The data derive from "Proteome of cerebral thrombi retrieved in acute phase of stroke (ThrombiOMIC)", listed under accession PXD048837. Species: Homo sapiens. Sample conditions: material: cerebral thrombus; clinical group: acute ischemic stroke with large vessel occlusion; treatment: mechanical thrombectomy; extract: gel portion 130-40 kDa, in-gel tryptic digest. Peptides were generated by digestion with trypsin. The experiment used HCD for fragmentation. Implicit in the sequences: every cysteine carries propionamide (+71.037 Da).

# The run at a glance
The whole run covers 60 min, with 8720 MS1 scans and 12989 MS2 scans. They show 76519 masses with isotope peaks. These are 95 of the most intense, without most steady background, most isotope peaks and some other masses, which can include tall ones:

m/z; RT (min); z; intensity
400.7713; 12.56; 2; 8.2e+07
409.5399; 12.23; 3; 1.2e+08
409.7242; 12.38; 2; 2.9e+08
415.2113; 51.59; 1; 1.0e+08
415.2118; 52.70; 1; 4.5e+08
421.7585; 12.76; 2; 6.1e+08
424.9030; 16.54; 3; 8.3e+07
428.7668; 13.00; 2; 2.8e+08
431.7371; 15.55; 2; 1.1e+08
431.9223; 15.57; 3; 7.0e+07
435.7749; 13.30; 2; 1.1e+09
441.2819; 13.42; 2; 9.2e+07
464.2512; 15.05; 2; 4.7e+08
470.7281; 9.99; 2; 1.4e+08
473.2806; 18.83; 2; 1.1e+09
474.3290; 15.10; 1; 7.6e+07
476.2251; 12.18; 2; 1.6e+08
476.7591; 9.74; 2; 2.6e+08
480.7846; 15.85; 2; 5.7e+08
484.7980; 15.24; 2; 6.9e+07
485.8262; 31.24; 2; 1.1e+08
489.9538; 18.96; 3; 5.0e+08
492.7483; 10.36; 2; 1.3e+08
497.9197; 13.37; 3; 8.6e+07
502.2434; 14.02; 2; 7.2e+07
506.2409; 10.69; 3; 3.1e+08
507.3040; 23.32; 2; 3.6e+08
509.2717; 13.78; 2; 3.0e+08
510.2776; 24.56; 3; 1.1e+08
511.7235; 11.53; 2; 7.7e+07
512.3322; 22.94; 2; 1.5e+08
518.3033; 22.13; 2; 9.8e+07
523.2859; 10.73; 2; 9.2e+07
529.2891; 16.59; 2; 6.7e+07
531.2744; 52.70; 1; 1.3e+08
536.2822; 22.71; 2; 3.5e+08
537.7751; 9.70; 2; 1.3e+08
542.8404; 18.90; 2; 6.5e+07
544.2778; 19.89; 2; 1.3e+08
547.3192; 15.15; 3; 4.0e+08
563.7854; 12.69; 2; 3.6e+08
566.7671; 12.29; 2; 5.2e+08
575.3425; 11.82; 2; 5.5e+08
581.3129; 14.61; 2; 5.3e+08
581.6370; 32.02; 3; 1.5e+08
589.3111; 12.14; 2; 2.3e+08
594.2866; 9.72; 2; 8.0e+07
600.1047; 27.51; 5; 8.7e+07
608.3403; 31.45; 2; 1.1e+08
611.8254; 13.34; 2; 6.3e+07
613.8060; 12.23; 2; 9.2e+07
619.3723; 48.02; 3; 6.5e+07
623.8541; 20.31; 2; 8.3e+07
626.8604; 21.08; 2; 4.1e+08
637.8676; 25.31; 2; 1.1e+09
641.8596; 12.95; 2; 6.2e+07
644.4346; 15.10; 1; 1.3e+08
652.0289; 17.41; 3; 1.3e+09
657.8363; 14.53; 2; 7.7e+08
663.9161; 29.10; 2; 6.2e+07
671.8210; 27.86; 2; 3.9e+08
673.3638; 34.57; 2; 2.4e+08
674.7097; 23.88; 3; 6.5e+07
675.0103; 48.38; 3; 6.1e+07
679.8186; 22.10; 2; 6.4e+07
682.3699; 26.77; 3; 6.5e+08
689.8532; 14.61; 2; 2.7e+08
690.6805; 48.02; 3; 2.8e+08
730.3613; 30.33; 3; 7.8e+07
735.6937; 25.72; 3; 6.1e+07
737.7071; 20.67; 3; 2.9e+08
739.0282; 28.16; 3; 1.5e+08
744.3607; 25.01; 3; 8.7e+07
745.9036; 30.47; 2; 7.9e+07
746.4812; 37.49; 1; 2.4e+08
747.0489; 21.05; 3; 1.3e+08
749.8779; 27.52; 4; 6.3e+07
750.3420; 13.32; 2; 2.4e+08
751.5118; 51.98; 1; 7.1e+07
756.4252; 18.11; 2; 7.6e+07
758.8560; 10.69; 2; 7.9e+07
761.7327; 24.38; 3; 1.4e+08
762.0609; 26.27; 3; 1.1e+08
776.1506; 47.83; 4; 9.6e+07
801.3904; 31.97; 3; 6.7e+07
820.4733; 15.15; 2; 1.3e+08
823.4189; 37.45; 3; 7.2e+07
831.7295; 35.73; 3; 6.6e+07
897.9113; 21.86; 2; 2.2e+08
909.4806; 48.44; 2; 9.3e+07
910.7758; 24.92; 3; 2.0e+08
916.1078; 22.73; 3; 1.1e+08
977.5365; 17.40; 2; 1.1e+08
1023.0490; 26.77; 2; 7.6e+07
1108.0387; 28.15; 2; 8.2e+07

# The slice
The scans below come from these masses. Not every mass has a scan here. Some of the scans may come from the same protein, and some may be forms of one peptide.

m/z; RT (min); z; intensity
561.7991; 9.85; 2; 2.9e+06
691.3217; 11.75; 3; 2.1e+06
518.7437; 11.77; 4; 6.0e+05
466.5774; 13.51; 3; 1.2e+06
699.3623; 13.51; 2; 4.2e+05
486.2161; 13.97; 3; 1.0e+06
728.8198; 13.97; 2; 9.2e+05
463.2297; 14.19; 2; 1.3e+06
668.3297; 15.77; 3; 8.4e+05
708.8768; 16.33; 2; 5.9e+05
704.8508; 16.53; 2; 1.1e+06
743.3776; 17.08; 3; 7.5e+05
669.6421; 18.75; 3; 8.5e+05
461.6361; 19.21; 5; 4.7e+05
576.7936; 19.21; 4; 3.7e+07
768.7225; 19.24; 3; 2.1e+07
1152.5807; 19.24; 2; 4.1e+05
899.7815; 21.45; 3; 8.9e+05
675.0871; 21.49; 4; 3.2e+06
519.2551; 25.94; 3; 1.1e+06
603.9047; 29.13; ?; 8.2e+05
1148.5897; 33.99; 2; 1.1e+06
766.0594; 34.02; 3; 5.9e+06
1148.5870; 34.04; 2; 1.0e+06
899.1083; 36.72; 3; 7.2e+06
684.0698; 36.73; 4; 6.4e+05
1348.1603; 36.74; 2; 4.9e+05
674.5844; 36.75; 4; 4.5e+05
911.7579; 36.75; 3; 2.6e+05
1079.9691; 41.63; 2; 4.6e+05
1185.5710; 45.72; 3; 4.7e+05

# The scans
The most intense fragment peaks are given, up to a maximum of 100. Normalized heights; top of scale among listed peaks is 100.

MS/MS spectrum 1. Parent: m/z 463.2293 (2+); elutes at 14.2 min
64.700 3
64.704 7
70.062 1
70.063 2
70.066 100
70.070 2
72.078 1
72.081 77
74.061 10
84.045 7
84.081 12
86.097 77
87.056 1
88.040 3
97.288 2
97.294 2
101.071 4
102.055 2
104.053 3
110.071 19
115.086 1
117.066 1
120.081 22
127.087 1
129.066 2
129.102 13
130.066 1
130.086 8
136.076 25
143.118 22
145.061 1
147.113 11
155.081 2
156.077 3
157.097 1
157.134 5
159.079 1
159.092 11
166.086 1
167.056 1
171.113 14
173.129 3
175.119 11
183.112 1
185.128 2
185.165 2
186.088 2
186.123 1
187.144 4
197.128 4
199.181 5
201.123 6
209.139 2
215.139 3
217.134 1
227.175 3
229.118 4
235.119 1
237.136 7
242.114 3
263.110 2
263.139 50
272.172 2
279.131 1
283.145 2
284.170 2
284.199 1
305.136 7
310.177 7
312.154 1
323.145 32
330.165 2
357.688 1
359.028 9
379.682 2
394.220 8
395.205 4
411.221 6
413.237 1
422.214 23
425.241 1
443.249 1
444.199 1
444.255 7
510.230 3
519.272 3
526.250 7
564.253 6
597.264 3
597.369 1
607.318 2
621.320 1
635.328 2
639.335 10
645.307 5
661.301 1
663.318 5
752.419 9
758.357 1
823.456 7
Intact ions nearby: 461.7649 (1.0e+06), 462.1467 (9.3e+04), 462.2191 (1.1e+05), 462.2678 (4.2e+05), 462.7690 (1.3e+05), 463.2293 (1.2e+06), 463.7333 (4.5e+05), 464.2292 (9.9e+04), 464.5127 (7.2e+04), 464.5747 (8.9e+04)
Likeliest peptide: GQHVPGSPF
Assignment confidence: confident, 98%
Peaks accounted for: 70.066: imm P, 72.081: imm V, 84.045: imm Q-NH3, 101.071: imm Q, 110.071: imm H, 117.066: int. GS-CO, 120.081: imm F, 127.087: int. PG-CO, 145.061: int. GS, 155.081: int. PG, 166.086: y1, 186.088: b2, 197.128: int. VP, 209.139: int. HV-CO, 237.136: int. HV, 242.114: int. PGS, 263.139: y2, 305.136: b3-H2O, 323.145: b3, 394.220: a4, 422.214: b4, 519.272: b5, 635.328: a7, 645.307: b7-H2O, 663.318: b7

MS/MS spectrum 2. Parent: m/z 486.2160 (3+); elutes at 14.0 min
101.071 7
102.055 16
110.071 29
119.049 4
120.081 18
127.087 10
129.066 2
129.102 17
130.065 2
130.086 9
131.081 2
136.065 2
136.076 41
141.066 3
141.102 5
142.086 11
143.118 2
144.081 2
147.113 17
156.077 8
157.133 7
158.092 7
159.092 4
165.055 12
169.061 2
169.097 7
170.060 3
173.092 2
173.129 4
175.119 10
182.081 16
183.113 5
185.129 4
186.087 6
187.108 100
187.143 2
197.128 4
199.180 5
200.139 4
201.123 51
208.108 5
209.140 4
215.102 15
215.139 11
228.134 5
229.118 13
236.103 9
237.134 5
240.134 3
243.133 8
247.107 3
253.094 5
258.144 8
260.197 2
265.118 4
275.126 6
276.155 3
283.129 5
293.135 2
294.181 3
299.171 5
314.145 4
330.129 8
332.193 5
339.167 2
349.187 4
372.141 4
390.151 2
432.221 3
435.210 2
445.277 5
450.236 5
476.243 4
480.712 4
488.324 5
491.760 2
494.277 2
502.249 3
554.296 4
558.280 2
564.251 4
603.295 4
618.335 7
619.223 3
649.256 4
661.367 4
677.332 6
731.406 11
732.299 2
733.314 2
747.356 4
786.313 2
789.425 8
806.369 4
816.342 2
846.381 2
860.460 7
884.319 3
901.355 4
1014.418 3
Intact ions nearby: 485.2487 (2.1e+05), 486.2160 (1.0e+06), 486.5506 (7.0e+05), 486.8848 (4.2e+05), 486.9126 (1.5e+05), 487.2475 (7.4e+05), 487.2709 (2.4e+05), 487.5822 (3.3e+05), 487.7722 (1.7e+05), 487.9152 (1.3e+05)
Likeliest peptide: DVDIIDHHDNTY
Assignment confidence: probable, 95%
Peaks accounted for: 110.071: imm H, 136.076: imm Y, 182.081: y1, 187.108: a2, 215.102: b2, 265.118: y2-H2O, 283.129: y2, 330.129: b3, 390.151: int. DHH, 649.256: y5, 786.313: y6, 884.319: y7-NH3, 1014.418: y8

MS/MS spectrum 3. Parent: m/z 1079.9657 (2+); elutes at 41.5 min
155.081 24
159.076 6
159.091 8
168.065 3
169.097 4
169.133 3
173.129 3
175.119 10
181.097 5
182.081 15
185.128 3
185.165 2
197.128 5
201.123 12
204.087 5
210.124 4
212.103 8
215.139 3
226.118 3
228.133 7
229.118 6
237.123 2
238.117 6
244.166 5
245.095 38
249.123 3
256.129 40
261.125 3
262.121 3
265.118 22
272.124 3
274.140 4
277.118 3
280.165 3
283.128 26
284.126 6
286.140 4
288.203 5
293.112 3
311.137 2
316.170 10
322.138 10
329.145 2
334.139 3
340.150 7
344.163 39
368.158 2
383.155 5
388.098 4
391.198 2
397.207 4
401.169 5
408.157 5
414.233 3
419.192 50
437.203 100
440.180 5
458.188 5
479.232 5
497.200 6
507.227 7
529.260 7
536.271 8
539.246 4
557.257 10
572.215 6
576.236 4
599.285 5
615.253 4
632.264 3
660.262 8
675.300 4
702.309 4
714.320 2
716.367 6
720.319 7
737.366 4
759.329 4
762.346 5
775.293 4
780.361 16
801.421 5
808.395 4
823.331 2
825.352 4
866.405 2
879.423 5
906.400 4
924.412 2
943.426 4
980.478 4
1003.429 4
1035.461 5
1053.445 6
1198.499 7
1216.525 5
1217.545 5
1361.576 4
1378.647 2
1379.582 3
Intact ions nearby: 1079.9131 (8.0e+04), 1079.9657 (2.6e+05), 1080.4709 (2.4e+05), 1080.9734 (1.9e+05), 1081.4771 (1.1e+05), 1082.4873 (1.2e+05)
Likeliest peptide: DLGDGVYGFEYYPM(ox)VPGTY
Assignment confidence: confident, 98%
Peaks accounted for: 155.081: int. PG, 159.076: int. GT, 169.133: int. VP-CO, 182.081: y1, 197.128: int. VP, 201.123: a2, 229.118: b2, 238.117: int. PGT-H2O, 245.095: int. PM(ox), 249.123: int. FE-CO, 256.129: int. PGT, 261.125: int. YP, 265.118: y2-H2O, 272.124: int. DGV, 277.118: int. FE, 283.128: y2, 286.140: b3, 293.112: int. EY, 322.138: y3-H2O, 329.145: int. GDGV, 334.139: int. GFE, 340.150: y3, 344.163: int. PM(ox)V, 368.158: int. YGF, 383.155: b4-H2O, 401.169: b4, 408.157: int. YPM(ox), 419.192: y4-H2O, 437.203: y4, 440.180: b5-H2O, 458.188: b5, 497.200: int. YGFE, 507.227: int. YPM(ox)V, 529.260: a6, 536.271: y5, 539.246: b6-H2O, 557.257: b6, 599.285: int. PM(ox)VPGT, 702.309: b7-H2O, 716.367: y7-CH4SO, 720.319: b7, 759.329: b8-H2O, 762.346: y7-H2O, 780.361: y7, 879.423: y8-CH4SO, 906.400: b9-H2O, 924.412: b9, 943.426: y8, 1053.445: b10, 1198.499: b11-H2O, 1216.525: b11, 1361.576: b12-H2O, 1379.582: b12

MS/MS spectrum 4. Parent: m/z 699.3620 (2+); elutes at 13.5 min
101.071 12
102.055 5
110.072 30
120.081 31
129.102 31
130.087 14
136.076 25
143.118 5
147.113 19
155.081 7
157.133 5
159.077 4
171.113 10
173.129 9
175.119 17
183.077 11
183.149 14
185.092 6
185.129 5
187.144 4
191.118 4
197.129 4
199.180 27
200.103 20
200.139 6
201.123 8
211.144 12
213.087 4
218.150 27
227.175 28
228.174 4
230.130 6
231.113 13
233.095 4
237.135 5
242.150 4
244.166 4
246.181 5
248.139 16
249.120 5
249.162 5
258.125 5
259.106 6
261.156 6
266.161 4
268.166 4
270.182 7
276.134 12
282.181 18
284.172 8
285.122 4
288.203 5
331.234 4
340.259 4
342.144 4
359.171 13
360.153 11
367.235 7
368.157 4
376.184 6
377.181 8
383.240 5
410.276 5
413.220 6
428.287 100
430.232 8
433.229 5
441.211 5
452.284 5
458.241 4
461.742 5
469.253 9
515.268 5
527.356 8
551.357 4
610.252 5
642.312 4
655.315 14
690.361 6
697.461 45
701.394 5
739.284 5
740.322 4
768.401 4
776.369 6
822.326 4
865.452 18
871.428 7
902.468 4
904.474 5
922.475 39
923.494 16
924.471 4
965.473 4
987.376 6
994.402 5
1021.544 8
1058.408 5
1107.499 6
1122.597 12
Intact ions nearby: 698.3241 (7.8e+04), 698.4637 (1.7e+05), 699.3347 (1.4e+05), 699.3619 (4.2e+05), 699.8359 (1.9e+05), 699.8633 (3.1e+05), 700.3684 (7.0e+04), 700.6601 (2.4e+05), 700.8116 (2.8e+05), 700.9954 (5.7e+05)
Likeliest peptide: QFTVGPLGEGGAHK
Assignment confidence: confident, 99%
Peaks accounted for: 101.071: a1, 102.055: imm E, 110.072: imm H, 120.081: imm F, 129.102: y1-H2O, 130.087: y1-NH3, 147.113: y1, 248.139: a2, 258.125: b2-H2O, 259.106: b2-NH3, 266.161: y2-H2O, 268.166: int. GPL, 276.134: b2, 284.172: y2, 359.171: b3-H2O, 360.153: b3-NH3, 367.235: int. VGPL, 377.181: b3, 433.229: y9²⁺, 458.241: b4-H2O, 461.742: y10²⁺, 469.253: y5, 515.268: b5-H2O, 655.315: y7, 690.361: precursor-H2O²⁺, 768.401: y8, 865.452: y9, 904.474: y10-H2O, 922.475: y10, 1021.544: y11, 1122.597: y12

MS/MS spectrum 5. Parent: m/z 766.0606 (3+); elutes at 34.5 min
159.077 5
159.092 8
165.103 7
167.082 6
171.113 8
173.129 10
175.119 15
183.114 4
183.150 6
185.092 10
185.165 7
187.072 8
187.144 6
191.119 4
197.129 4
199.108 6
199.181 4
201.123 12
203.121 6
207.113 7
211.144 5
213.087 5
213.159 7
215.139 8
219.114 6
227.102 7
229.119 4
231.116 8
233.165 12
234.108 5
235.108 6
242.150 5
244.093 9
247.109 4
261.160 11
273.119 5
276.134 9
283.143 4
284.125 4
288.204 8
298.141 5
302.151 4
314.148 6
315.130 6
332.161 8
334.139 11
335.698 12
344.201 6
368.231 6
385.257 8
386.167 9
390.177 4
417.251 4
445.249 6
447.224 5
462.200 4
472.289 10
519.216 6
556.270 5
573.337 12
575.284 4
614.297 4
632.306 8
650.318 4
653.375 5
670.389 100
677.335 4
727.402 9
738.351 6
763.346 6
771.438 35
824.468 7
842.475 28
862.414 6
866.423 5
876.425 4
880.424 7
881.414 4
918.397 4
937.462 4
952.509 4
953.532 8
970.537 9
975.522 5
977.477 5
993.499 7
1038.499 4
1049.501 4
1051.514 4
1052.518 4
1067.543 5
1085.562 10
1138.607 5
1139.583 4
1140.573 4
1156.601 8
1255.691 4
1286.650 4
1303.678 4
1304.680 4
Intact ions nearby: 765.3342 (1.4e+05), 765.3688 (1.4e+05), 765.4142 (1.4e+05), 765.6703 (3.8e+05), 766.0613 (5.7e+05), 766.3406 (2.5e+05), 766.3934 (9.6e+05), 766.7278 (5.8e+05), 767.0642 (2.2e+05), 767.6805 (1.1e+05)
Likeliest peptide: GAGSYTIMVLFADQATPTSPIR
Assignment confidence: confident, 99%
Peaks accounted for: 159.077: int. AD-CO, 167.082: int. SP-H2O, 171.113: int. TP-CO, 175.119: y1, 183.150: int. PI-CO, 185.092: int. SP, 185.165: int. VL-CO, 187.072: int. AD, 187.144: int. TI-CO, 191.119: int. FA-CO, 197.129: int. TI-H2O, 199.108: int. TP, 203.121: int. MV-CO, 211.144: int. PI, 213.159: int. VL, 215.139: int. TI, 219.114: int. FA, 231.116: int. MV, 233.165: int. LF-CO, 244.093: int. DQ, 261.160: int. LF, 273.119: b4, 288.204: y2, 315.130: int. ADQ, 334.139: int. FAD, 335.698: y6²⁺, 344.201: int. IMV, 368.231: y3-NH3, 385.257: y3, 386.167: int. ADQA, 445.249: int. TIMV, 447.224: int. LFAD, 462.200: int. FADQ, 472.289: y4, 519.216: b6-H2O, 573.337: y5, 632.306: b7-H2O, 650.318: b7, 670.389: y6, 763.346: b8-H2O, 771.438: y7, 824.468: y8-H2O, 842.475: y8, 862.414: b9-H2O, 880.424: b9, 970.537: y9, 1067.543: y10-H2O, 1085.562: y10, 1140.573: b11, 1156.601: y11, 1286.650: y12-NH3, 1303.678: y12, 1304.680: y12 isotope

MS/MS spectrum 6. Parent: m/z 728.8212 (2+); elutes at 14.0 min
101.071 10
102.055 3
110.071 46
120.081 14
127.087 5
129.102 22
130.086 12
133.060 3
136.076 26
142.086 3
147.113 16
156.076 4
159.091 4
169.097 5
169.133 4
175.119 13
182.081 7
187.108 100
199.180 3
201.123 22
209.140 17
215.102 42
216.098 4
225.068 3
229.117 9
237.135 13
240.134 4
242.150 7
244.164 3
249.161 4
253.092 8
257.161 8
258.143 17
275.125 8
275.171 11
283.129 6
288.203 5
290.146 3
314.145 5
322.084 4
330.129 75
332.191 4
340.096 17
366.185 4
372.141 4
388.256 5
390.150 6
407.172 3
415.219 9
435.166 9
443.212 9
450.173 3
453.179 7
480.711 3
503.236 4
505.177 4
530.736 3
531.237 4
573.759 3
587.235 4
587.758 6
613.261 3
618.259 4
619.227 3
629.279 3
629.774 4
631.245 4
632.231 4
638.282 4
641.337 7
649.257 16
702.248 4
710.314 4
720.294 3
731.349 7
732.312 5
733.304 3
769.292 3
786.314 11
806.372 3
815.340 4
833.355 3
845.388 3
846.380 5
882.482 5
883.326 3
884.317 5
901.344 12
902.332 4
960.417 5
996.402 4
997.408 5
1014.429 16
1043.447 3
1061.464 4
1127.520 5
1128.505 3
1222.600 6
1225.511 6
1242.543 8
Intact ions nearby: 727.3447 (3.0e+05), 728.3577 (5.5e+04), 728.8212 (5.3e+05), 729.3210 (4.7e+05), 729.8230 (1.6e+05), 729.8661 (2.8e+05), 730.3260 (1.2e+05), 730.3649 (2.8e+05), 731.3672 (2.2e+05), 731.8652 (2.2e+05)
Same neutral mass as scan 2, in a different charge state and at about the same time. Recurring here: scan 2's b2, b3, y1, y2, y5, y6 and y8.
Likeliest peptide: DVDIIDHHDNTY
Assignment confidence: confident, 99%
Peaks accounted for: 110.071: imm H, 136.076: imm Y, 182.081: y1, 187.108: a2, 201.123: int. DI-CO, 215.102: b2, 216.098: int. NT, 229.117: int. DI, 253.092: int. DH, 275.125: int. HH, 283.129: y2, 330.129: b3, 390.150: int. DHH, 415.219: a4, 443.212: b4, 503.236: int. IDHH, 505.177: int. DHHD, 530.736: b9²⁺, 587.758: b10²⁺, 613.261: y10-NH3²⁺, 629.279: b11-H2O²⁺, 629.774: b11-NH3²⁺, 631.245: y5-H2O, 632.231: y5-NH3, 638.282: b11²⁺, 649.257: y5, 769.292: y6-NH3, 786.314: y6, 883.326: y7-H2O, 884.317: y7-NH3, 901.344: y7, 997.408: y8-NH3, 1014.429: y8, 1127.520: y9, 1225.511: y10-NH3, 1242.543: y10

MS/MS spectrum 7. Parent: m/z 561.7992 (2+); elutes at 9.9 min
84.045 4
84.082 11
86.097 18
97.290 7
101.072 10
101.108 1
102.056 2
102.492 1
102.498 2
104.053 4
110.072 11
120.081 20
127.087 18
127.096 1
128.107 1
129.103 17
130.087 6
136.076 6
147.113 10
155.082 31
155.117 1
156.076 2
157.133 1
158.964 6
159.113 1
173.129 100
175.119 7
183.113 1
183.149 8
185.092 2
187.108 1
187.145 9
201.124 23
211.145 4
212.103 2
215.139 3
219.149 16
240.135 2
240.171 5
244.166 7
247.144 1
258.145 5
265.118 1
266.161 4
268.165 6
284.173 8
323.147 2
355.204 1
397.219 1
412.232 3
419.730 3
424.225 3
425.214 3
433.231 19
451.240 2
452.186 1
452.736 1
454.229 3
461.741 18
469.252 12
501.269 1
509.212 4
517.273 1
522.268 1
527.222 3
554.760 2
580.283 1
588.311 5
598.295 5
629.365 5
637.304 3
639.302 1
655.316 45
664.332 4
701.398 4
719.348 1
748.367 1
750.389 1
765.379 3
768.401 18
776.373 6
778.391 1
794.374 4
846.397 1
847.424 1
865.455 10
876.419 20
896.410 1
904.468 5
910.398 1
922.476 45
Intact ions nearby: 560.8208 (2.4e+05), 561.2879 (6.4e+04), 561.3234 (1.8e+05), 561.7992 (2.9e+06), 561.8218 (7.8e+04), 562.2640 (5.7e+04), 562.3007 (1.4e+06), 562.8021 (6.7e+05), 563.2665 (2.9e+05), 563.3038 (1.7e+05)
Against scan 4, this peptide measures about 275.13 Da lighter. Shared peaks include that scan's y1, y2, y5, y7, y9, y9²⁺, y10 and y10²⁺.
Likeliest peptide: TVGPLGEGGAHK
Assignment confidence: confident, 99%
Peaks accounted for: 84.045: imm E-H2O, 84.082: imm K-NH3, 86.097: imm L/I, 101.108: imm K, 102.056: imm E, 110.072: imm H, 127.087: int. GP-CO, 129.103: y1-H2O, 130.087: y1-NH3, 147.113: y1, 155.082: int. GP, 173.129: a2, 183.113: b2-H2O, 183.149: int. PL-CO, 201.124: b2, 211.145: int. PL, 240.135: b3-H2O, 258.145: b3, 266.161: y2-H2O, 268.165: int. GPL, 284.173: y2, 323.147: int. GGAH, 412.232: y4, 424.225: y9-H2O²⁺, 433.231: y9²⁺, 452.736: y10-H2O²⁺, 454.229: int. PLGEG, 461.741: y10²⁺, 469.252: y5, 580.283: y6-H2O, 598.295: y6, 637.304: y7-H2O, 655.316: y7, 865.455: y9, 904.468: y10-H2O, 922.476: y10

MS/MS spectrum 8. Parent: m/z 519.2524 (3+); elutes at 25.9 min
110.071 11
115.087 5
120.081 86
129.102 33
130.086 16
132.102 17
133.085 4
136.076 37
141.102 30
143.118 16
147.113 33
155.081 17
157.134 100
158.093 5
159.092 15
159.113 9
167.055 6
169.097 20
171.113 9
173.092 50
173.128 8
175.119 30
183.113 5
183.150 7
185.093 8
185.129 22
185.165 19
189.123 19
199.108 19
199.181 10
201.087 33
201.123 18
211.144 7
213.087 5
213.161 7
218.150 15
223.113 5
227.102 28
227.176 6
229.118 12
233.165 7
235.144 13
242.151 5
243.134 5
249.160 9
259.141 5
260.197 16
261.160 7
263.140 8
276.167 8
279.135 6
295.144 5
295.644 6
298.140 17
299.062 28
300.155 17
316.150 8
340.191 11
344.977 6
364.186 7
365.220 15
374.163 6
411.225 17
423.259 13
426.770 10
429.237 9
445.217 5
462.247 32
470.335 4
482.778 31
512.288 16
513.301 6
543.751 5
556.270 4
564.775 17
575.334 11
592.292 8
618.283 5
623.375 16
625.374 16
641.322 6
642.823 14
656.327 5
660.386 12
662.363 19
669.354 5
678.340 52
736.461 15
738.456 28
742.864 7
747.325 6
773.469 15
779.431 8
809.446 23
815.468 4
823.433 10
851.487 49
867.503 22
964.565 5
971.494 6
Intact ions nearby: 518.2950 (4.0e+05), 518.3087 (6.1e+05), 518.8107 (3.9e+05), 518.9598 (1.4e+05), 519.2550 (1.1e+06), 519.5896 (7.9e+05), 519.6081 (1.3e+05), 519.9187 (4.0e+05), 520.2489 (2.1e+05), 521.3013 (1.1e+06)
Likeliest peptide: AEAGVPAEFSIWTR + a sodium ion in place of a proton (+21.982 Da) (site open)
Assignment confidence: probable, 90%
Peaks accounted for: 120.081: imm F, 158.093: y1-NH3, 159.092: imm W, 173.092: a2, 175.119: y1, 201.087: b2, 223.113: y3-NH3²⁺, 259.141: y2-NH3, 276.167: y2, 445.217: y3-NH3, 462.247: y3, 564.775: y9²⁺, 575.334: y4, 642.823: y11²⁺, 662.363: y5, 678.340: y12²⁺, 742.864: y13²⁺, 747.325: b8

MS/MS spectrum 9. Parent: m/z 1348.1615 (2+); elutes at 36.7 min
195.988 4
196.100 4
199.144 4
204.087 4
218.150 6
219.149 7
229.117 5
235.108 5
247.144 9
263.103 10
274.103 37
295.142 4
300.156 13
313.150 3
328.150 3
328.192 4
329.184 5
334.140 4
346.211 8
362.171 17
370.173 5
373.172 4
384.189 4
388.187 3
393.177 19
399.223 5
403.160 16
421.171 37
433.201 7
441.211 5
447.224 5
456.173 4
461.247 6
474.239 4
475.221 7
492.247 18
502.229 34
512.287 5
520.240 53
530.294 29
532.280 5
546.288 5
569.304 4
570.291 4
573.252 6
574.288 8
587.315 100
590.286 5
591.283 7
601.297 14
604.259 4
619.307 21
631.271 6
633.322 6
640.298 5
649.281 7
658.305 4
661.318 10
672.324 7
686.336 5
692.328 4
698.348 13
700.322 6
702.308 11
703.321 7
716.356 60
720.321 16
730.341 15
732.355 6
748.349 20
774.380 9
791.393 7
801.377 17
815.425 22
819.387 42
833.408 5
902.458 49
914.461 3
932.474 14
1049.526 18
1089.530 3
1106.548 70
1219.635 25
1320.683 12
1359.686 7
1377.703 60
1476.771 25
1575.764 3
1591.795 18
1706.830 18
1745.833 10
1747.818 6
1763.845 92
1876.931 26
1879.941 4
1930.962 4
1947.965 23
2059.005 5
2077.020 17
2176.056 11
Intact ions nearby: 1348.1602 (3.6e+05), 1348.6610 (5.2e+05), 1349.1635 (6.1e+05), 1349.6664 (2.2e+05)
Likeliest peptide: SADFVVEAIGDDVGTLGFSVEGPSQAK
Assignment confidence: confident, 99%
Peaks accounted for: 199.144: int. VV, 218.150: y2, 219.149: int. FV-CO, 229.117: int. VE, 235.108: int. FS, 247.144: int. FV, 263.103: int. DF, 274.103: b3, 295.142: int. PSQ-H2O, 300.156: int. VEA, 313.150: int. PSQ, 329.184: y3-NH3, 334.140: int. ADF, 346.211: y3, 362.171: int. DFV, 370.173: int. GPSQ, 373.172: int. DVGT, 384.189: int. PSQA, 393.177: a4, 399.223: int. VVEA, 403.160: b4-H2O, 421.171: b4, 492.247: a5, 502.229: b5-H2O, 512.287: y5-H2O, 520.240: b5, 530.294: y5, 569.304: y6-H2O, 570.291: y6-NH3, 587.315: y6, 601.297: b6-H2O, 619.307: b6, 698.348: y7-H2O, 716.356: y7, 730.341: b7-H2O, 748.349: b7, 791.393: a8, 801.377: b8-H2O, 815.425: y8, 819.387: b8, 902.458: y9, 914.461: b9-H2O, 932.474: b9, 1049.526: y10, 1089.530: y11-NH3, 1106.548: y11, 1219.635: y12, 1320.683: y13, 1359.686: y14-H2O, 1377.703: y14, 1476.771: y15, 1591.795: y16, 1706.830: y17, 1745.833: y18-H2O, 1763.845: y18, 1876.931: y19, 1947.965: y20, 2059.005: y21-H2O, 2077.020: y21

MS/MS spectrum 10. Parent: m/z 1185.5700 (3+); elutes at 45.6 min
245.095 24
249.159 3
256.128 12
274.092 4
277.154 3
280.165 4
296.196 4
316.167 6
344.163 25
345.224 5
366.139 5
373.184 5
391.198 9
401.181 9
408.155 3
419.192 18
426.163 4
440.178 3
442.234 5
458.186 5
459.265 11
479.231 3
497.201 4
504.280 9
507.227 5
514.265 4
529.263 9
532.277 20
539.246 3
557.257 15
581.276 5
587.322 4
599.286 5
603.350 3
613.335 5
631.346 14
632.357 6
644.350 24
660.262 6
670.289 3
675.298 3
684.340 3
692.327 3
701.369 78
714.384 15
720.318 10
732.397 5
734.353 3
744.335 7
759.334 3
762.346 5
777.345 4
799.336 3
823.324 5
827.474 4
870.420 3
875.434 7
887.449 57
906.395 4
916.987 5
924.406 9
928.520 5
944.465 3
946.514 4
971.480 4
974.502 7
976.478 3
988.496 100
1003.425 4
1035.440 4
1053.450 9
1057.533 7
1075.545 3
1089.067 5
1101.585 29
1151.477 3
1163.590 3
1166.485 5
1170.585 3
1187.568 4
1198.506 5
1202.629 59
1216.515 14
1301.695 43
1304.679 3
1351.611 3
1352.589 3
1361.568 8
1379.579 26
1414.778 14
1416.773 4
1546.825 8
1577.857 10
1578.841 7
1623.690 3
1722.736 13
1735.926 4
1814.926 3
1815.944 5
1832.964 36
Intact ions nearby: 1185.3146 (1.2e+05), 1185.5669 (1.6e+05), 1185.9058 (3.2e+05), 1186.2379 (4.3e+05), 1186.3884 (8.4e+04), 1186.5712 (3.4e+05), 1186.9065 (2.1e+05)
Against scan 3, the neutral mass is about 1395.77 Da heavier. The peaks in common include scan 3's b5, b6, b7, b9, b10, b11 and b12. Moved by the same mass: that scan's y1 to 1577.857 (y14 here), y3 to 1735.926 (y16 here), y4 to 1832.964 (y17 here).
Likeliest peptide: DLGDGVYGFEYYPM(ox)VPGTYIVTITWGGQNIGR
Assignment confidence: confident, 99%
Peaks accounted for: 245.095: int. PM(ox), 249.159: int. YI-CO, 256.128: int. PGT, 277.154: int. YI, 344.163: int. PM(ox)V, 345.224: y3, 419.192: int. PGTY, 440.178: b5-H2O, 442.234: y4-NH3, 458.186: b5, 459.265: y4, 497.201: int. YGFE, 507.227: int. YPM(ox)V, 529.263: a6, 532.277: int. PGTYI, 539.246: b6-H2O, 557.257: b6, 587.322: y5, 599.286: int. PM(ox)VPGT, 631.346: int. PGTYIV, 644.350: y6, 684.340: y7-NH3, 692.327: a7, 701.369: y7, 720.318: b7, 759.334: b8-H2O, 777.345: b8, 870.420: y8-NH3, 887.449: y8, 906.395: b9-H2O, 916.987: y17²⁺, 924.406: b9, 971.480: y9-NH3, 988.496: y9, 1035.440: b10-H2O, 1053.450: b10, 1101.585: y10, 1198.506: b11-H2O, 1202.629: y11, 1216.515: b11, 1301.695: y12, 1361.568: b12-H2O, 1379.579: b12, 1414.778: y13, 1577.857: y14, 1722.736: b15, 1735.926: y16, 1815.944: y17-NH3, 1832.964: y17

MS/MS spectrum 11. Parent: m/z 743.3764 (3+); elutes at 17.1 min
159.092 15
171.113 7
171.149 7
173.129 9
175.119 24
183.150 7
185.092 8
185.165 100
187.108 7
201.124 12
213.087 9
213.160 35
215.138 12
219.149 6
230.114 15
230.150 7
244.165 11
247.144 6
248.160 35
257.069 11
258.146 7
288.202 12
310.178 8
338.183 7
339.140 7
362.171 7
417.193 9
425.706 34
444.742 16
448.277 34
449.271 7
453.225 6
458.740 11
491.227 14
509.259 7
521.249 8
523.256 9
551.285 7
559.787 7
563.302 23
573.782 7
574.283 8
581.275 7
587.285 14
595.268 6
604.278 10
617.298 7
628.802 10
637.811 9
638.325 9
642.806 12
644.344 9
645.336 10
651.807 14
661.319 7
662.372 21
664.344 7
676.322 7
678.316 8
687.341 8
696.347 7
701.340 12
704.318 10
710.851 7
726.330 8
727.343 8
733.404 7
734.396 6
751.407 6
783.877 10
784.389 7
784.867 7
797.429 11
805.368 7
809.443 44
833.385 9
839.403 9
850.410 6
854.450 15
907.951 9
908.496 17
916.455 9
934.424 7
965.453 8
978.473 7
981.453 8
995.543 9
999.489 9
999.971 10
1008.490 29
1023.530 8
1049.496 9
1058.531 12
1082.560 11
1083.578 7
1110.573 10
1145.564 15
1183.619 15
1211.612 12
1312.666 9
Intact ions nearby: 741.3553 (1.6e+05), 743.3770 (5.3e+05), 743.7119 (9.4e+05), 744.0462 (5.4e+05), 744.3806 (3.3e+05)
Likeliest peptide: unassigned

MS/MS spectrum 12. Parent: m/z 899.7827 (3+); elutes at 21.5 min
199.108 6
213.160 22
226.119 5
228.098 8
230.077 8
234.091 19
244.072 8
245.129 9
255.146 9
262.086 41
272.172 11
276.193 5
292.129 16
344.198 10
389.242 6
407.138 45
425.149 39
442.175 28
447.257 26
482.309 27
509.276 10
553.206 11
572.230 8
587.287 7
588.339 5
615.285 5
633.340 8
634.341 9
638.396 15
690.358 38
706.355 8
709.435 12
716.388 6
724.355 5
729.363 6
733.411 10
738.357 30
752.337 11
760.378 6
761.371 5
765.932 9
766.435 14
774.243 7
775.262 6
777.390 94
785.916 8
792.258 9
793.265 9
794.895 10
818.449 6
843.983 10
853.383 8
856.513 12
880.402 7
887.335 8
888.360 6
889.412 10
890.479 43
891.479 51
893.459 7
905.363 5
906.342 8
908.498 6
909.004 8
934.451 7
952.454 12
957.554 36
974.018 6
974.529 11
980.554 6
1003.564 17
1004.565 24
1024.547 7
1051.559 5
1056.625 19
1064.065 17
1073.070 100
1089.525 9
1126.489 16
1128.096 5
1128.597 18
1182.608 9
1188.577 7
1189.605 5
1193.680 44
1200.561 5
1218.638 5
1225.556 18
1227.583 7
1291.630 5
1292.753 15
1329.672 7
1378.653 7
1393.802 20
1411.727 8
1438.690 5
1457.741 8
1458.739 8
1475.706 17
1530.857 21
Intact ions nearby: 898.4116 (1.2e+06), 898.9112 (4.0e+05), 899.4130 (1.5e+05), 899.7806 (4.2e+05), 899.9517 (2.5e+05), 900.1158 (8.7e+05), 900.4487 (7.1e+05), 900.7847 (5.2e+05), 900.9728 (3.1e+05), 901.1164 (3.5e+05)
Likeliest peptide: CSYQPTMEGVHTVHVTFAGVPIPR
Assignment confidence: confident, 99%
Peaks accounted for: 199.108: int. PT, 226.119: int. QP, 234.091: a2, 244.072: b2-H2O, 255.146: y2-NH3, 262.086: b2, 272.172: y2, 292.129: int. YQ, 407.138: b3-H2O, 425.149: b3, 482.309: y4, 553.206: b4, 588.339: y11-H2O²⁺, 615.285: int. PTMEGV, 638.396: y6, 709.435: y7, 765.932: y14²⁺, 766.435: y14²⁺ isotope, 843.983: y16²⁺, 856.513: y8, 908.498: y17²⁺, 909.004: y17²⁺ isotope, 957.554: y9, 974.018: y18²⁺, 1024.547: y19²⁺, 1056.625: y10, 1064.065: y20-H2O²⁺, 1073.070: y20²⁺, 1128.096: y21-H2O²⁺, 1193.680: y11, 1218.638: y22²⁺, 1292.753: y12, 1393.802: y13, 1530.857: y14

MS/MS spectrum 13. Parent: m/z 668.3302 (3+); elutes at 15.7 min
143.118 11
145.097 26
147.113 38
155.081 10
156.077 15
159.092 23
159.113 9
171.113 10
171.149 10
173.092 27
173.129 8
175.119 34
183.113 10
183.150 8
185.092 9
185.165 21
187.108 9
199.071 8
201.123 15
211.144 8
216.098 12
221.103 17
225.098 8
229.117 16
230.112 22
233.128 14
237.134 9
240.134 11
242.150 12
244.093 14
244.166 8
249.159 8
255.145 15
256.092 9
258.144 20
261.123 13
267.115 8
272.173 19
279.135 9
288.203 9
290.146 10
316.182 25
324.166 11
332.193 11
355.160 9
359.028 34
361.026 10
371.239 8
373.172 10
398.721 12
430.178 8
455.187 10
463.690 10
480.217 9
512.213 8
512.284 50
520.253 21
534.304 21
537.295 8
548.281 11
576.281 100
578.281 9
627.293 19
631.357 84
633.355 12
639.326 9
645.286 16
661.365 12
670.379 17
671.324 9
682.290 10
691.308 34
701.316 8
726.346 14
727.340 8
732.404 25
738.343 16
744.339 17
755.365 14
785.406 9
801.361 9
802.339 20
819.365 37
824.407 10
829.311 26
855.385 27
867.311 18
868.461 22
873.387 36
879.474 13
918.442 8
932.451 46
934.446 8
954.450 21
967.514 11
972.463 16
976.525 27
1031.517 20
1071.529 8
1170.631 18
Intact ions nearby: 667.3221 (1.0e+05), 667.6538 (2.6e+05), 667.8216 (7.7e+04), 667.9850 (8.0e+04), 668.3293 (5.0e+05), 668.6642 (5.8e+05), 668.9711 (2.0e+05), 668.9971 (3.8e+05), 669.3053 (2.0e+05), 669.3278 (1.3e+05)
Likeliest peptide: TAGAGTGEVEVVIQDPM(ox)GQK
Assignment confidence: confident, 98%
Peaks accounted for: 145.097: a2, 147.113: y1, 155.081: b2-H2O, 173.092: b2, 216.098: int. GTG, 230.112: b3, 258.144: y2-NH3, 332.193: y3, 430.178: int. PM(ox)GQ, 512.284: y5-CH4SO, 576.281: y5, 645.286: b8, 691.308: y6, 726.346: b9-H2O, 755.365: y7-CH4SO, 801.361: y7-H2O, 802.339: y7-NH3, 819.365: y7, 855.385: b10-H2O, 873.387: b10, 932.451: y8, 954.450: b11-H2O, 967.514: y9-CH4SO, 972.463: b11, 1031.517: y9, 1071.529: b12

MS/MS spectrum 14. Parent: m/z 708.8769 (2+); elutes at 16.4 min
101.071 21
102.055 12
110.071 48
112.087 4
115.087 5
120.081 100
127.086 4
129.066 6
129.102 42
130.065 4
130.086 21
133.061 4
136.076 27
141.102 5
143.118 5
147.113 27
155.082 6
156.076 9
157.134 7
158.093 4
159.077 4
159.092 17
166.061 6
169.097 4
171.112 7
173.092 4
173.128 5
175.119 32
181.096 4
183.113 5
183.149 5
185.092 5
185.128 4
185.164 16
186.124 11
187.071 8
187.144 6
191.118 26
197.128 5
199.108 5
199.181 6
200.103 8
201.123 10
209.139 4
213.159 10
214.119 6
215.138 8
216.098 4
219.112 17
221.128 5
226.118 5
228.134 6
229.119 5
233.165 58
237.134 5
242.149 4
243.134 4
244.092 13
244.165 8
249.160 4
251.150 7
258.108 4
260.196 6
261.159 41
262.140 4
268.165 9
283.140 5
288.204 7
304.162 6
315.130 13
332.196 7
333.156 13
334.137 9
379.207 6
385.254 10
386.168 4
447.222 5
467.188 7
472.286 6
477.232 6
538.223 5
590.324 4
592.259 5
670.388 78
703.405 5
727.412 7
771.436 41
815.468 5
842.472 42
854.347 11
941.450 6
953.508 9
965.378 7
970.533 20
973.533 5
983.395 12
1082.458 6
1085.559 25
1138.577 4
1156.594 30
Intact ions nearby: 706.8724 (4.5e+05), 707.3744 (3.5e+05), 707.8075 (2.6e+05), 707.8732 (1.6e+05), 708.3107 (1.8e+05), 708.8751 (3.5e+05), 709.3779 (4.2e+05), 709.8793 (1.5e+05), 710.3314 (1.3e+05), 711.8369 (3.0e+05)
Compared with scan 5, this peptide measures about 879.42 Da lighter. Shared peaks include that scan's y3, y4, y6, y7, y8, y9, y10 and y11. Shifted by that mass: that scan's b11 to 261.159 (b2 here).
Likeliest peptide: LFADQATPTSPIR
Assignment confidence: confident, 99%
Peaks accounted for: 101.071: imm Q, 112.087: imm R-NH3, 120.081: imm F, 155.082: int. AT-H2O, 158.093: y1-NH3, 159.077: int. AD-CO, 171.112: int. TP-CO, 173.092: int. AT, 175.119: y1, 181.096: int. TP-H2O, 185.092: int. SP, 187.071: int. AD, 191.118: int. FA-CO, 199.108: int. TP, 200.103: int. QA, 216.098: int. DQ-CO, 219.112: int. FA, 233.165: a2, 244.092: int. DQ, 261.159: b2, 288.204: y2, 315.130: int. ADQ, 332.196: b3, 334.137: int. FAD, 385.254: y3, 386.168: int. ADQA, 447.222: b4, 472.286: y4, 670.388: y6, 771.436: y7, 842.472: y8, 953.508: y9-NH3, 970.533: y9, 1085.559: y10, 1138.577: y11-H2O, 1156.594: y11

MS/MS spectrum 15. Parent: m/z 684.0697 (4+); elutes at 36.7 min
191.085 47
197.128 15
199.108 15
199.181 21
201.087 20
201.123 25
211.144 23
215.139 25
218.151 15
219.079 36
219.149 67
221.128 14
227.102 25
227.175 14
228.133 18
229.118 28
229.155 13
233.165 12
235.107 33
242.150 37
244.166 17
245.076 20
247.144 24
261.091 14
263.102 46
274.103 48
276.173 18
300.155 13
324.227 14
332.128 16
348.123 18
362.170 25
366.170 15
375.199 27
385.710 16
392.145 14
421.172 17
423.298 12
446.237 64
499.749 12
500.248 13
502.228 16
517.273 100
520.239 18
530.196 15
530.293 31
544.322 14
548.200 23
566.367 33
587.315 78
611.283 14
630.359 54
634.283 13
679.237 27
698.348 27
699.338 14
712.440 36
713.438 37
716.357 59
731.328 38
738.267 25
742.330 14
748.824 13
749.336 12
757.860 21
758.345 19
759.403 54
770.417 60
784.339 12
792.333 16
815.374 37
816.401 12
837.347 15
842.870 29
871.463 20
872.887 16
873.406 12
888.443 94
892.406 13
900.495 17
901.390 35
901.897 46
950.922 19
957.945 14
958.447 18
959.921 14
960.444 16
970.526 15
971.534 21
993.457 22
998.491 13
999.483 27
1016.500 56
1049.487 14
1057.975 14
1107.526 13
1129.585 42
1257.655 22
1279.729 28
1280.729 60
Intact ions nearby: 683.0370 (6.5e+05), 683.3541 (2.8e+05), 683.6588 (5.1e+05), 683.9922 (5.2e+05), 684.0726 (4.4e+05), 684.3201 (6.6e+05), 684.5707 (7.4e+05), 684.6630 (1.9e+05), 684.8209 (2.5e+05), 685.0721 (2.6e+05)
Relative to scan 9, this peptide measures about 37.94 Da heavier. Recurring here: that scan's b3, b4, b5, y2, y5, y6 and y7.
Likeliest peptide: SADFVVEAIGDDVGTLGFSVEGPSQAK + a calcium ion in place of two protons (+37.947 Da) (site open)
Assignment confidence: probable, 90%
Peaks accounted for: 201.123: y2-NH3, 218.151: y2, 274.103: b3, 421.172: b4, 502.228: b5-H2O, 520.239: b5, 530.293: y5, 587.315: y6, 698.348: y7-H2O, 716.357: y7, 815.374: y16²⁺, 872.887: y17²⁺, 901.390: y18²⁺, 901.897: y18²⁺ isotope, 957.945: y19²⁺, 958.447: y19²⁺ isotope, 993.457: y20²⁺, 1057.975: y21²⁺

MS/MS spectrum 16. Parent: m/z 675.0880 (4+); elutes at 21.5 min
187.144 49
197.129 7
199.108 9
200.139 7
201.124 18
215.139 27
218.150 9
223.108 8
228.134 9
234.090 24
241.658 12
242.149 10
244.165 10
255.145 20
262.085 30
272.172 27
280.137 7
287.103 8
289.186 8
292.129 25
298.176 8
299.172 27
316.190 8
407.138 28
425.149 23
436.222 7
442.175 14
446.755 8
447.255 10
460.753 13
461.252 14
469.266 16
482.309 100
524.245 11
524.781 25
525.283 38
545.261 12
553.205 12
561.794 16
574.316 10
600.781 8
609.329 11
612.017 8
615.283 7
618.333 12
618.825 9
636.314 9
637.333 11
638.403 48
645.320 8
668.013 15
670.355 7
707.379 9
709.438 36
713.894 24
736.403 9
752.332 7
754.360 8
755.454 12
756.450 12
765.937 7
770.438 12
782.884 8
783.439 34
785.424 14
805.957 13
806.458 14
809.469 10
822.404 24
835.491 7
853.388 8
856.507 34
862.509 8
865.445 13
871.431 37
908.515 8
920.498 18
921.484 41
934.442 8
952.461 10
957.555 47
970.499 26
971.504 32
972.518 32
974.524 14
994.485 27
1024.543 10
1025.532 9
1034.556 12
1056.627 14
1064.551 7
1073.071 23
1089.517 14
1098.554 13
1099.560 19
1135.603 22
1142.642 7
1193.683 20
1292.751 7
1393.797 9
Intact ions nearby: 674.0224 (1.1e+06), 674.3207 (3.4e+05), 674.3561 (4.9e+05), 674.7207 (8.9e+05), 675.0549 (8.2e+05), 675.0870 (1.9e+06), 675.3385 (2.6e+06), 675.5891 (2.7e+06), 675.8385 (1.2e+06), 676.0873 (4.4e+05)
The same neutral mass as scan 12, in a different charge state and at about the same time. Recurring here: scan 12's y9, y10, y11, y12, y13, y14²⁺, y19²⁺ and y20²⁺.
Likeliest peptide: CSYQPTMEGVHTVHVTFAGVPIPR
Assignment confidence: confident, 99%
Peaks accounted for: 228.134: int. AGV, 234.090: a2, 241.658: y4²⁺, 255.145: y2-NH3, 262.085: b2, 272.172: y2, 407.138: b3-H2O, 425.149: b3, 482.309: y4, 553.205: b4, 615.283: int. PTMEGV, 638.403: y6, 709.438: y7, 765.937: y14²⁺, 806.458: y15-H2O²⁺, 856.507: y8, 957.555: y9, 1024.543: y19²⁺, 1056.627: y10, 1064.551: y20-NH3²⁺, 1073.071: y20²⁺, 1193.683: y11, 1292.751: y12, 1393.797: y13

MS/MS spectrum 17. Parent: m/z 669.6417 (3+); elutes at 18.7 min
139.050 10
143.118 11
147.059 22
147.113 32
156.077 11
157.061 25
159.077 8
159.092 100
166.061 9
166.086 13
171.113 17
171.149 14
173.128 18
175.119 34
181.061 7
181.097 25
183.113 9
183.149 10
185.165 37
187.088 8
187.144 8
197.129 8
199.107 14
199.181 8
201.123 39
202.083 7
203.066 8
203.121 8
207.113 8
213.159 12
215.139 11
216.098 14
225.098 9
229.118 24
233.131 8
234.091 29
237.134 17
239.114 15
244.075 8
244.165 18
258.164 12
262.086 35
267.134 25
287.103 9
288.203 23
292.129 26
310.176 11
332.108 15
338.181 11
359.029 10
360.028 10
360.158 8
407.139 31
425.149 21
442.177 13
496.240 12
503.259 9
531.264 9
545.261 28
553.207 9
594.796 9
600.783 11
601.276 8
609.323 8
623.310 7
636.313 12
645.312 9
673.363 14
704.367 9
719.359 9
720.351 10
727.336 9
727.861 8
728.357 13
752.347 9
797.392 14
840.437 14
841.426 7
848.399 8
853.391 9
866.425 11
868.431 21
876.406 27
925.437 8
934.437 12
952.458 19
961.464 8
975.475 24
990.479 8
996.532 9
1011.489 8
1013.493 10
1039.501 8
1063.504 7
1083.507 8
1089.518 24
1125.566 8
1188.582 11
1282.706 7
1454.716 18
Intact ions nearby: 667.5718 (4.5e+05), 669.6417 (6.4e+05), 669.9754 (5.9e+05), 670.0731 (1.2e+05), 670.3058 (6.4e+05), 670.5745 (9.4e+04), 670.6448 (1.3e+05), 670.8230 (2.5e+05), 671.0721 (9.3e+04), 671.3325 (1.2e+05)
Against scan 16, the neutral mass is about 690.42 Da lighter. Shared peaks include scan 16's b2, b3 and b4. Shifted by that mass, divided by the ion's charge: scan 16's y8 to 166.086 (y1 here), y9 to 267.134 (y2 here), y11 to 503.259 (y4 here), y20²⁺ to 727.861 (y13²⁺ here).
Likeliest peptide: CSYQPTMEGVHTVHVTF
Assignment confidence: confident, 99%
Peaks accounted for: 147.059: a1, 166.086: y1, 234.091: a2, 244.075: b2-H2O, 262.086: b2, 267.134: y2, 407.139: b3-H2O, 425.149: b3, 503.259: y4, 553.207: b4, 727.861: y13²⁺, 728.357: y13²⁺ isotope, 840.437: y7, 996.532: y9, 1125.566: y10, 1454.716: y13

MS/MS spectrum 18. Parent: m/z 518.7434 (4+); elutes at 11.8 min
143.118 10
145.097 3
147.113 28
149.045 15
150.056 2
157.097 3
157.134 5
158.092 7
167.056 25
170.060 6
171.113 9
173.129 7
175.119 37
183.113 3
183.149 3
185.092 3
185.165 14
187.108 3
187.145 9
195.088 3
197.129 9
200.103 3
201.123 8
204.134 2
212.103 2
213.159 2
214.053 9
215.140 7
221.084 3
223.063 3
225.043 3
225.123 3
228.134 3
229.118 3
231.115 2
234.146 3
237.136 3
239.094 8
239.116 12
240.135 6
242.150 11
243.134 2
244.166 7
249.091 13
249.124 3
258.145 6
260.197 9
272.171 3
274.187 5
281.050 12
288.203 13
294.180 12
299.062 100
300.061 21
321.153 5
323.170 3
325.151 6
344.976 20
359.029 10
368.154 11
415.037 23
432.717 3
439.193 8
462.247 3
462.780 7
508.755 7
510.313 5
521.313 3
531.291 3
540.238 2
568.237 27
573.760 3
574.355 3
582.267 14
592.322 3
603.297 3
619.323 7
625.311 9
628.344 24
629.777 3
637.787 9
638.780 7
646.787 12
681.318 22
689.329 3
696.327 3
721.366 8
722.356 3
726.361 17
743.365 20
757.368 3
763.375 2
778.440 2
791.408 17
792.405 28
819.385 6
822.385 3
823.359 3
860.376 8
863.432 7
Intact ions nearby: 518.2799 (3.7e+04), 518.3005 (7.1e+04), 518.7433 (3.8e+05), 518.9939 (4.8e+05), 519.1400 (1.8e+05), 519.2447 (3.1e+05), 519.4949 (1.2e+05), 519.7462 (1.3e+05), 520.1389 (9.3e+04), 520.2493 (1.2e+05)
Likeliest peptide: THEAEIVEGENHTYCIR
Assignment confidence: confident, 99%
Peaks accounted for: 158.092: y1-NH3, 175.119: y1, 239.116: b2, 288.203: y2, 368.154: b3, 439.193: b4, 462.247: y3, 540.238: a5, 568.237: b5, 573.760: y9-NH3²⁺, 582.267: y9²⁺, 625.311: y4, 637.787: y10-H2O²⁺, 646.787: y10²⁺, 681.318: b6, 696.327: y11²⁺, 726.361: y5

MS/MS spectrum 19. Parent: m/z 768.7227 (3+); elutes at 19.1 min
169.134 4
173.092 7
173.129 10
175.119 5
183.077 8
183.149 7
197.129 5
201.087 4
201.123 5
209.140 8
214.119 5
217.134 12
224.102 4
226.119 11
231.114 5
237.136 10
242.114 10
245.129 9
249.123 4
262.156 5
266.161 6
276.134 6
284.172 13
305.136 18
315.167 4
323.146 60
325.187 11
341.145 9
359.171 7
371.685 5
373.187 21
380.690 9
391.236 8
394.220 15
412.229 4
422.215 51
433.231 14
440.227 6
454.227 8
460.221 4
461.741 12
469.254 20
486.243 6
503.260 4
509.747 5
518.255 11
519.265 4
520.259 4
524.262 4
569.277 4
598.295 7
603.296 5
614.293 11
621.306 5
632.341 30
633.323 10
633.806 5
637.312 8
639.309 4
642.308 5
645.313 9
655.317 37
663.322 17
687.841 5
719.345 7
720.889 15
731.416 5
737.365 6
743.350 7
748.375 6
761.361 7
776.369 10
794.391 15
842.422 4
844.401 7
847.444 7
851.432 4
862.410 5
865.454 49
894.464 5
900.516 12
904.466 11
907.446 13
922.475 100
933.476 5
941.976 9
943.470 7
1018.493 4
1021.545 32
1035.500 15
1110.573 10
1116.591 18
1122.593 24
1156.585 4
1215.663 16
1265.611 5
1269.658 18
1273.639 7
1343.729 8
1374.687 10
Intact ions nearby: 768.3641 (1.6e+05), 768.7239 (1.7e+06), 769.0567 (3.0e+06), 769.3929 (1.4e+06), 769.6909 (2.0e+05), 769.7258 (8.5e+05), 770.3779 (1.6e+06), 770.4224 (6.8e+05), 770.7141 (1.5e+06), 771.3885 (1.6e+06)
Against scan 4, this peptide measures about 906.44 Da heavier. Shared peaks include that scan's y5, y7, y9, y9²⁺, y10, y10²⁺, y11 and y12.
Likeliest peptide: GQHVPGSPFQFTVGPLGEGGAHK
Assignment confidence: confident, 99%
Peaks accounted for: 169.134: int. VP-CO, 173.129: int. TV-CO, 197.129: int. VP, 201.123: int. TV, 209.140: int. HV-CO, 217.134: int. PF-CO, 224.102: int. PGS-H2O, 231.114: int. FT-H2O, 237.136: int. HV, 242.114: int. PGS, 245.129: int. PF, 249.123: int. FT, 266.161: y2-H2O, 276.134: int. FQ, 284.172: y2, 305.136: b3-H2O, 323.146: b3, 325.187: int. GPLG, 371.685: b8-H2O²⁺, 373.187: int. PFQ, 380.690: b8²⁺, 394.220: y4-H2O, 412.229: y4, 422.215: b4, 433.231: y9²⁺, 454.227: b9²⁺, 460.221: int. SPFQ, 461.741: y10²⁺, 469.254: y5, 509.747: b10-NH3²⁺, 518.255: b10²⁺, 519.265: b5, 520.259: int. PFQF, 598.295: y6, 614.293: int. PGSPFQ, 621.306: int. PFQFT, 633.806: b12-NH3²⁺, 637.312: y7-H2O, 642.308: b12²⁺, 645.313: b7-H2O, 655.317: y7, 663.322: b7, 743.350: b8-NH3, 847.444: y9-H2O, 865.454: y9, 904.466: y10-H2O, 907.446: b9, 922.475: y10, 941.976: y19²⁺, 1021.545: y11, 1035.500: b10, 1122.593: y12, 1265.611: b12-H2O, 1269.658: y13

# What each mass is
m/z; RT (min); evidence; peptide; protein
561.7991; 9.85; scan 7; TVGPLGEGGAHK; FLNA (or a close relative)
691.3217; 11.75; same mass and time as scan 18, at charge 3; THEAEIVEGENHTYCIR; FLNA
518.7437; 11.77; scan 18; THEAEIVEGENHTYCIR; FLNA
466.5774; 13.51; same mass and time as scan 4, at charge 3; QFTVGPLGEGGAHK; FLNA (or a close relative)
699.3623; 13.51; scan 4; QFTVGPLGEGGAHK; FLNA (or a close relative)
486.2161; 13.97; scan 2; DVDIIDHHDNTY; FLNA
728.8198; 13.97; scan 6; DVDIIDHHDNTY; FLNA
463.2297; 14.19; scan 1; GQHVPGSPF; FLNA (or a close relative)
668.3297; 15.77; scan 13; TAGAGTGEVEVVIQDPM(ox)GQK; FLNA
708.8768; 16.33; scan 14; LFADQATPTSPIR; FLNA
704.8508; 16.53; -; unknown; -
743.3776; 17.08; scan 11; unknown; -
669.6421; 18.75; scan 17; CSYQPTMEGVHTVHVTF; FLNA
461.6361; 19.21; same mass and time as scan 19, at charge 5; GQHVPGSPFQFTVGPLGEGGAHK; FLNA (or a close relative)
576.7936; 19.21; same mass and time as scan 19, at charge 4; GQHVPGSPFQFTVGPLGEGGAHK; FLNA (or a close relative)
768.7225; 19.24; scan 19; GQHVPGSPFQFTVGPLGEGGAHK; FLNA (or a close relative)
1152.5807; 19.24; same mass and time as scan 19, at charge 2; GQHVPGSPFQFTVGPLGEGGAHK; FLNA (or a close relative)
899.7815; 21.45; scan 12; CSYQPTMEGVHTVHVTFAGVPIPR; FLNA
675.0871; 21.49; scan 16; CSYQPTMEGVHTVHVTFAGVPIPR; FLNA
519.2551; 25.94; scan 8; AEAGVPAEFSIWTR and a sodium ion in place of a proton (+21.982 Da), position not fixed by the fragments; FLNA
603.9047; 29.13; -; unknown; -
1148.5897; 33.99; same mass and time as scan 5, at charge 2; GAGSYTIMVLFADQATPTSPIR; FLNA
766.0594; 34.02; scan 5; GAGSYTIMVLFADQATPTSPIR; FLNA
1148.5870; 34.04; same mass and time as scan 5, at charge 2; GAGSYTIMVLFADQATPTSPIR; FLNA
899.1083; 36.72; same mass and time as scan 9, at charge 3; SADFVVEAIGDDVGTLGFSVEGPSQAK; FLNA
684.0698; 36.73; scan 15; SADFVVEAIGDDVGTLGFSVEGPSQAK and a calcium ion in place of two protons (+37.947 Da), position not fixed by the fragments; FLNA
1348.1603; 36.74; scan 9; SADFVVEAIGDDVGTLGFSVEGPSQAK; FLNA
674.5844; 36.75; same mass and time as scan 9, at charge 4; SADFVVEAIGDDVGTLGFSVEGPSQAK; FLNA
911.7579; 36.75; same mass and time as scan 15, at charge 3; SADFVVEAIGDDVGTLGFSVEGPSQAK with a calcium ion in place of two protons (+37.947 Da); the site is not settled; FLNA
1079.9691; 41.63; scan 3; DLGDGVYGFEYYPM(ox)VPGTY; FLNA
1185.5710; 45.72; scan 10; DLGDGVYGFEYYPM(ox)VPGTYIVTITWGGQNIGR; FLNA

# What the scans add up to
- Scans 1, 2, 3, 4, 5, 6, 7, 8, 9, 10, 12, 13, 14, 15, 16, 17, 18 and 19: 15 peptides of Filamin-A (FLNA, P21333). These scans cover residues 408-427, 444-467, 532-563, 594-620, 842-863, 922-933, 2185-2201, 2218-2240 and 2251-2264 of its 2647 residues. 4 of the peptides could also come from a close relative.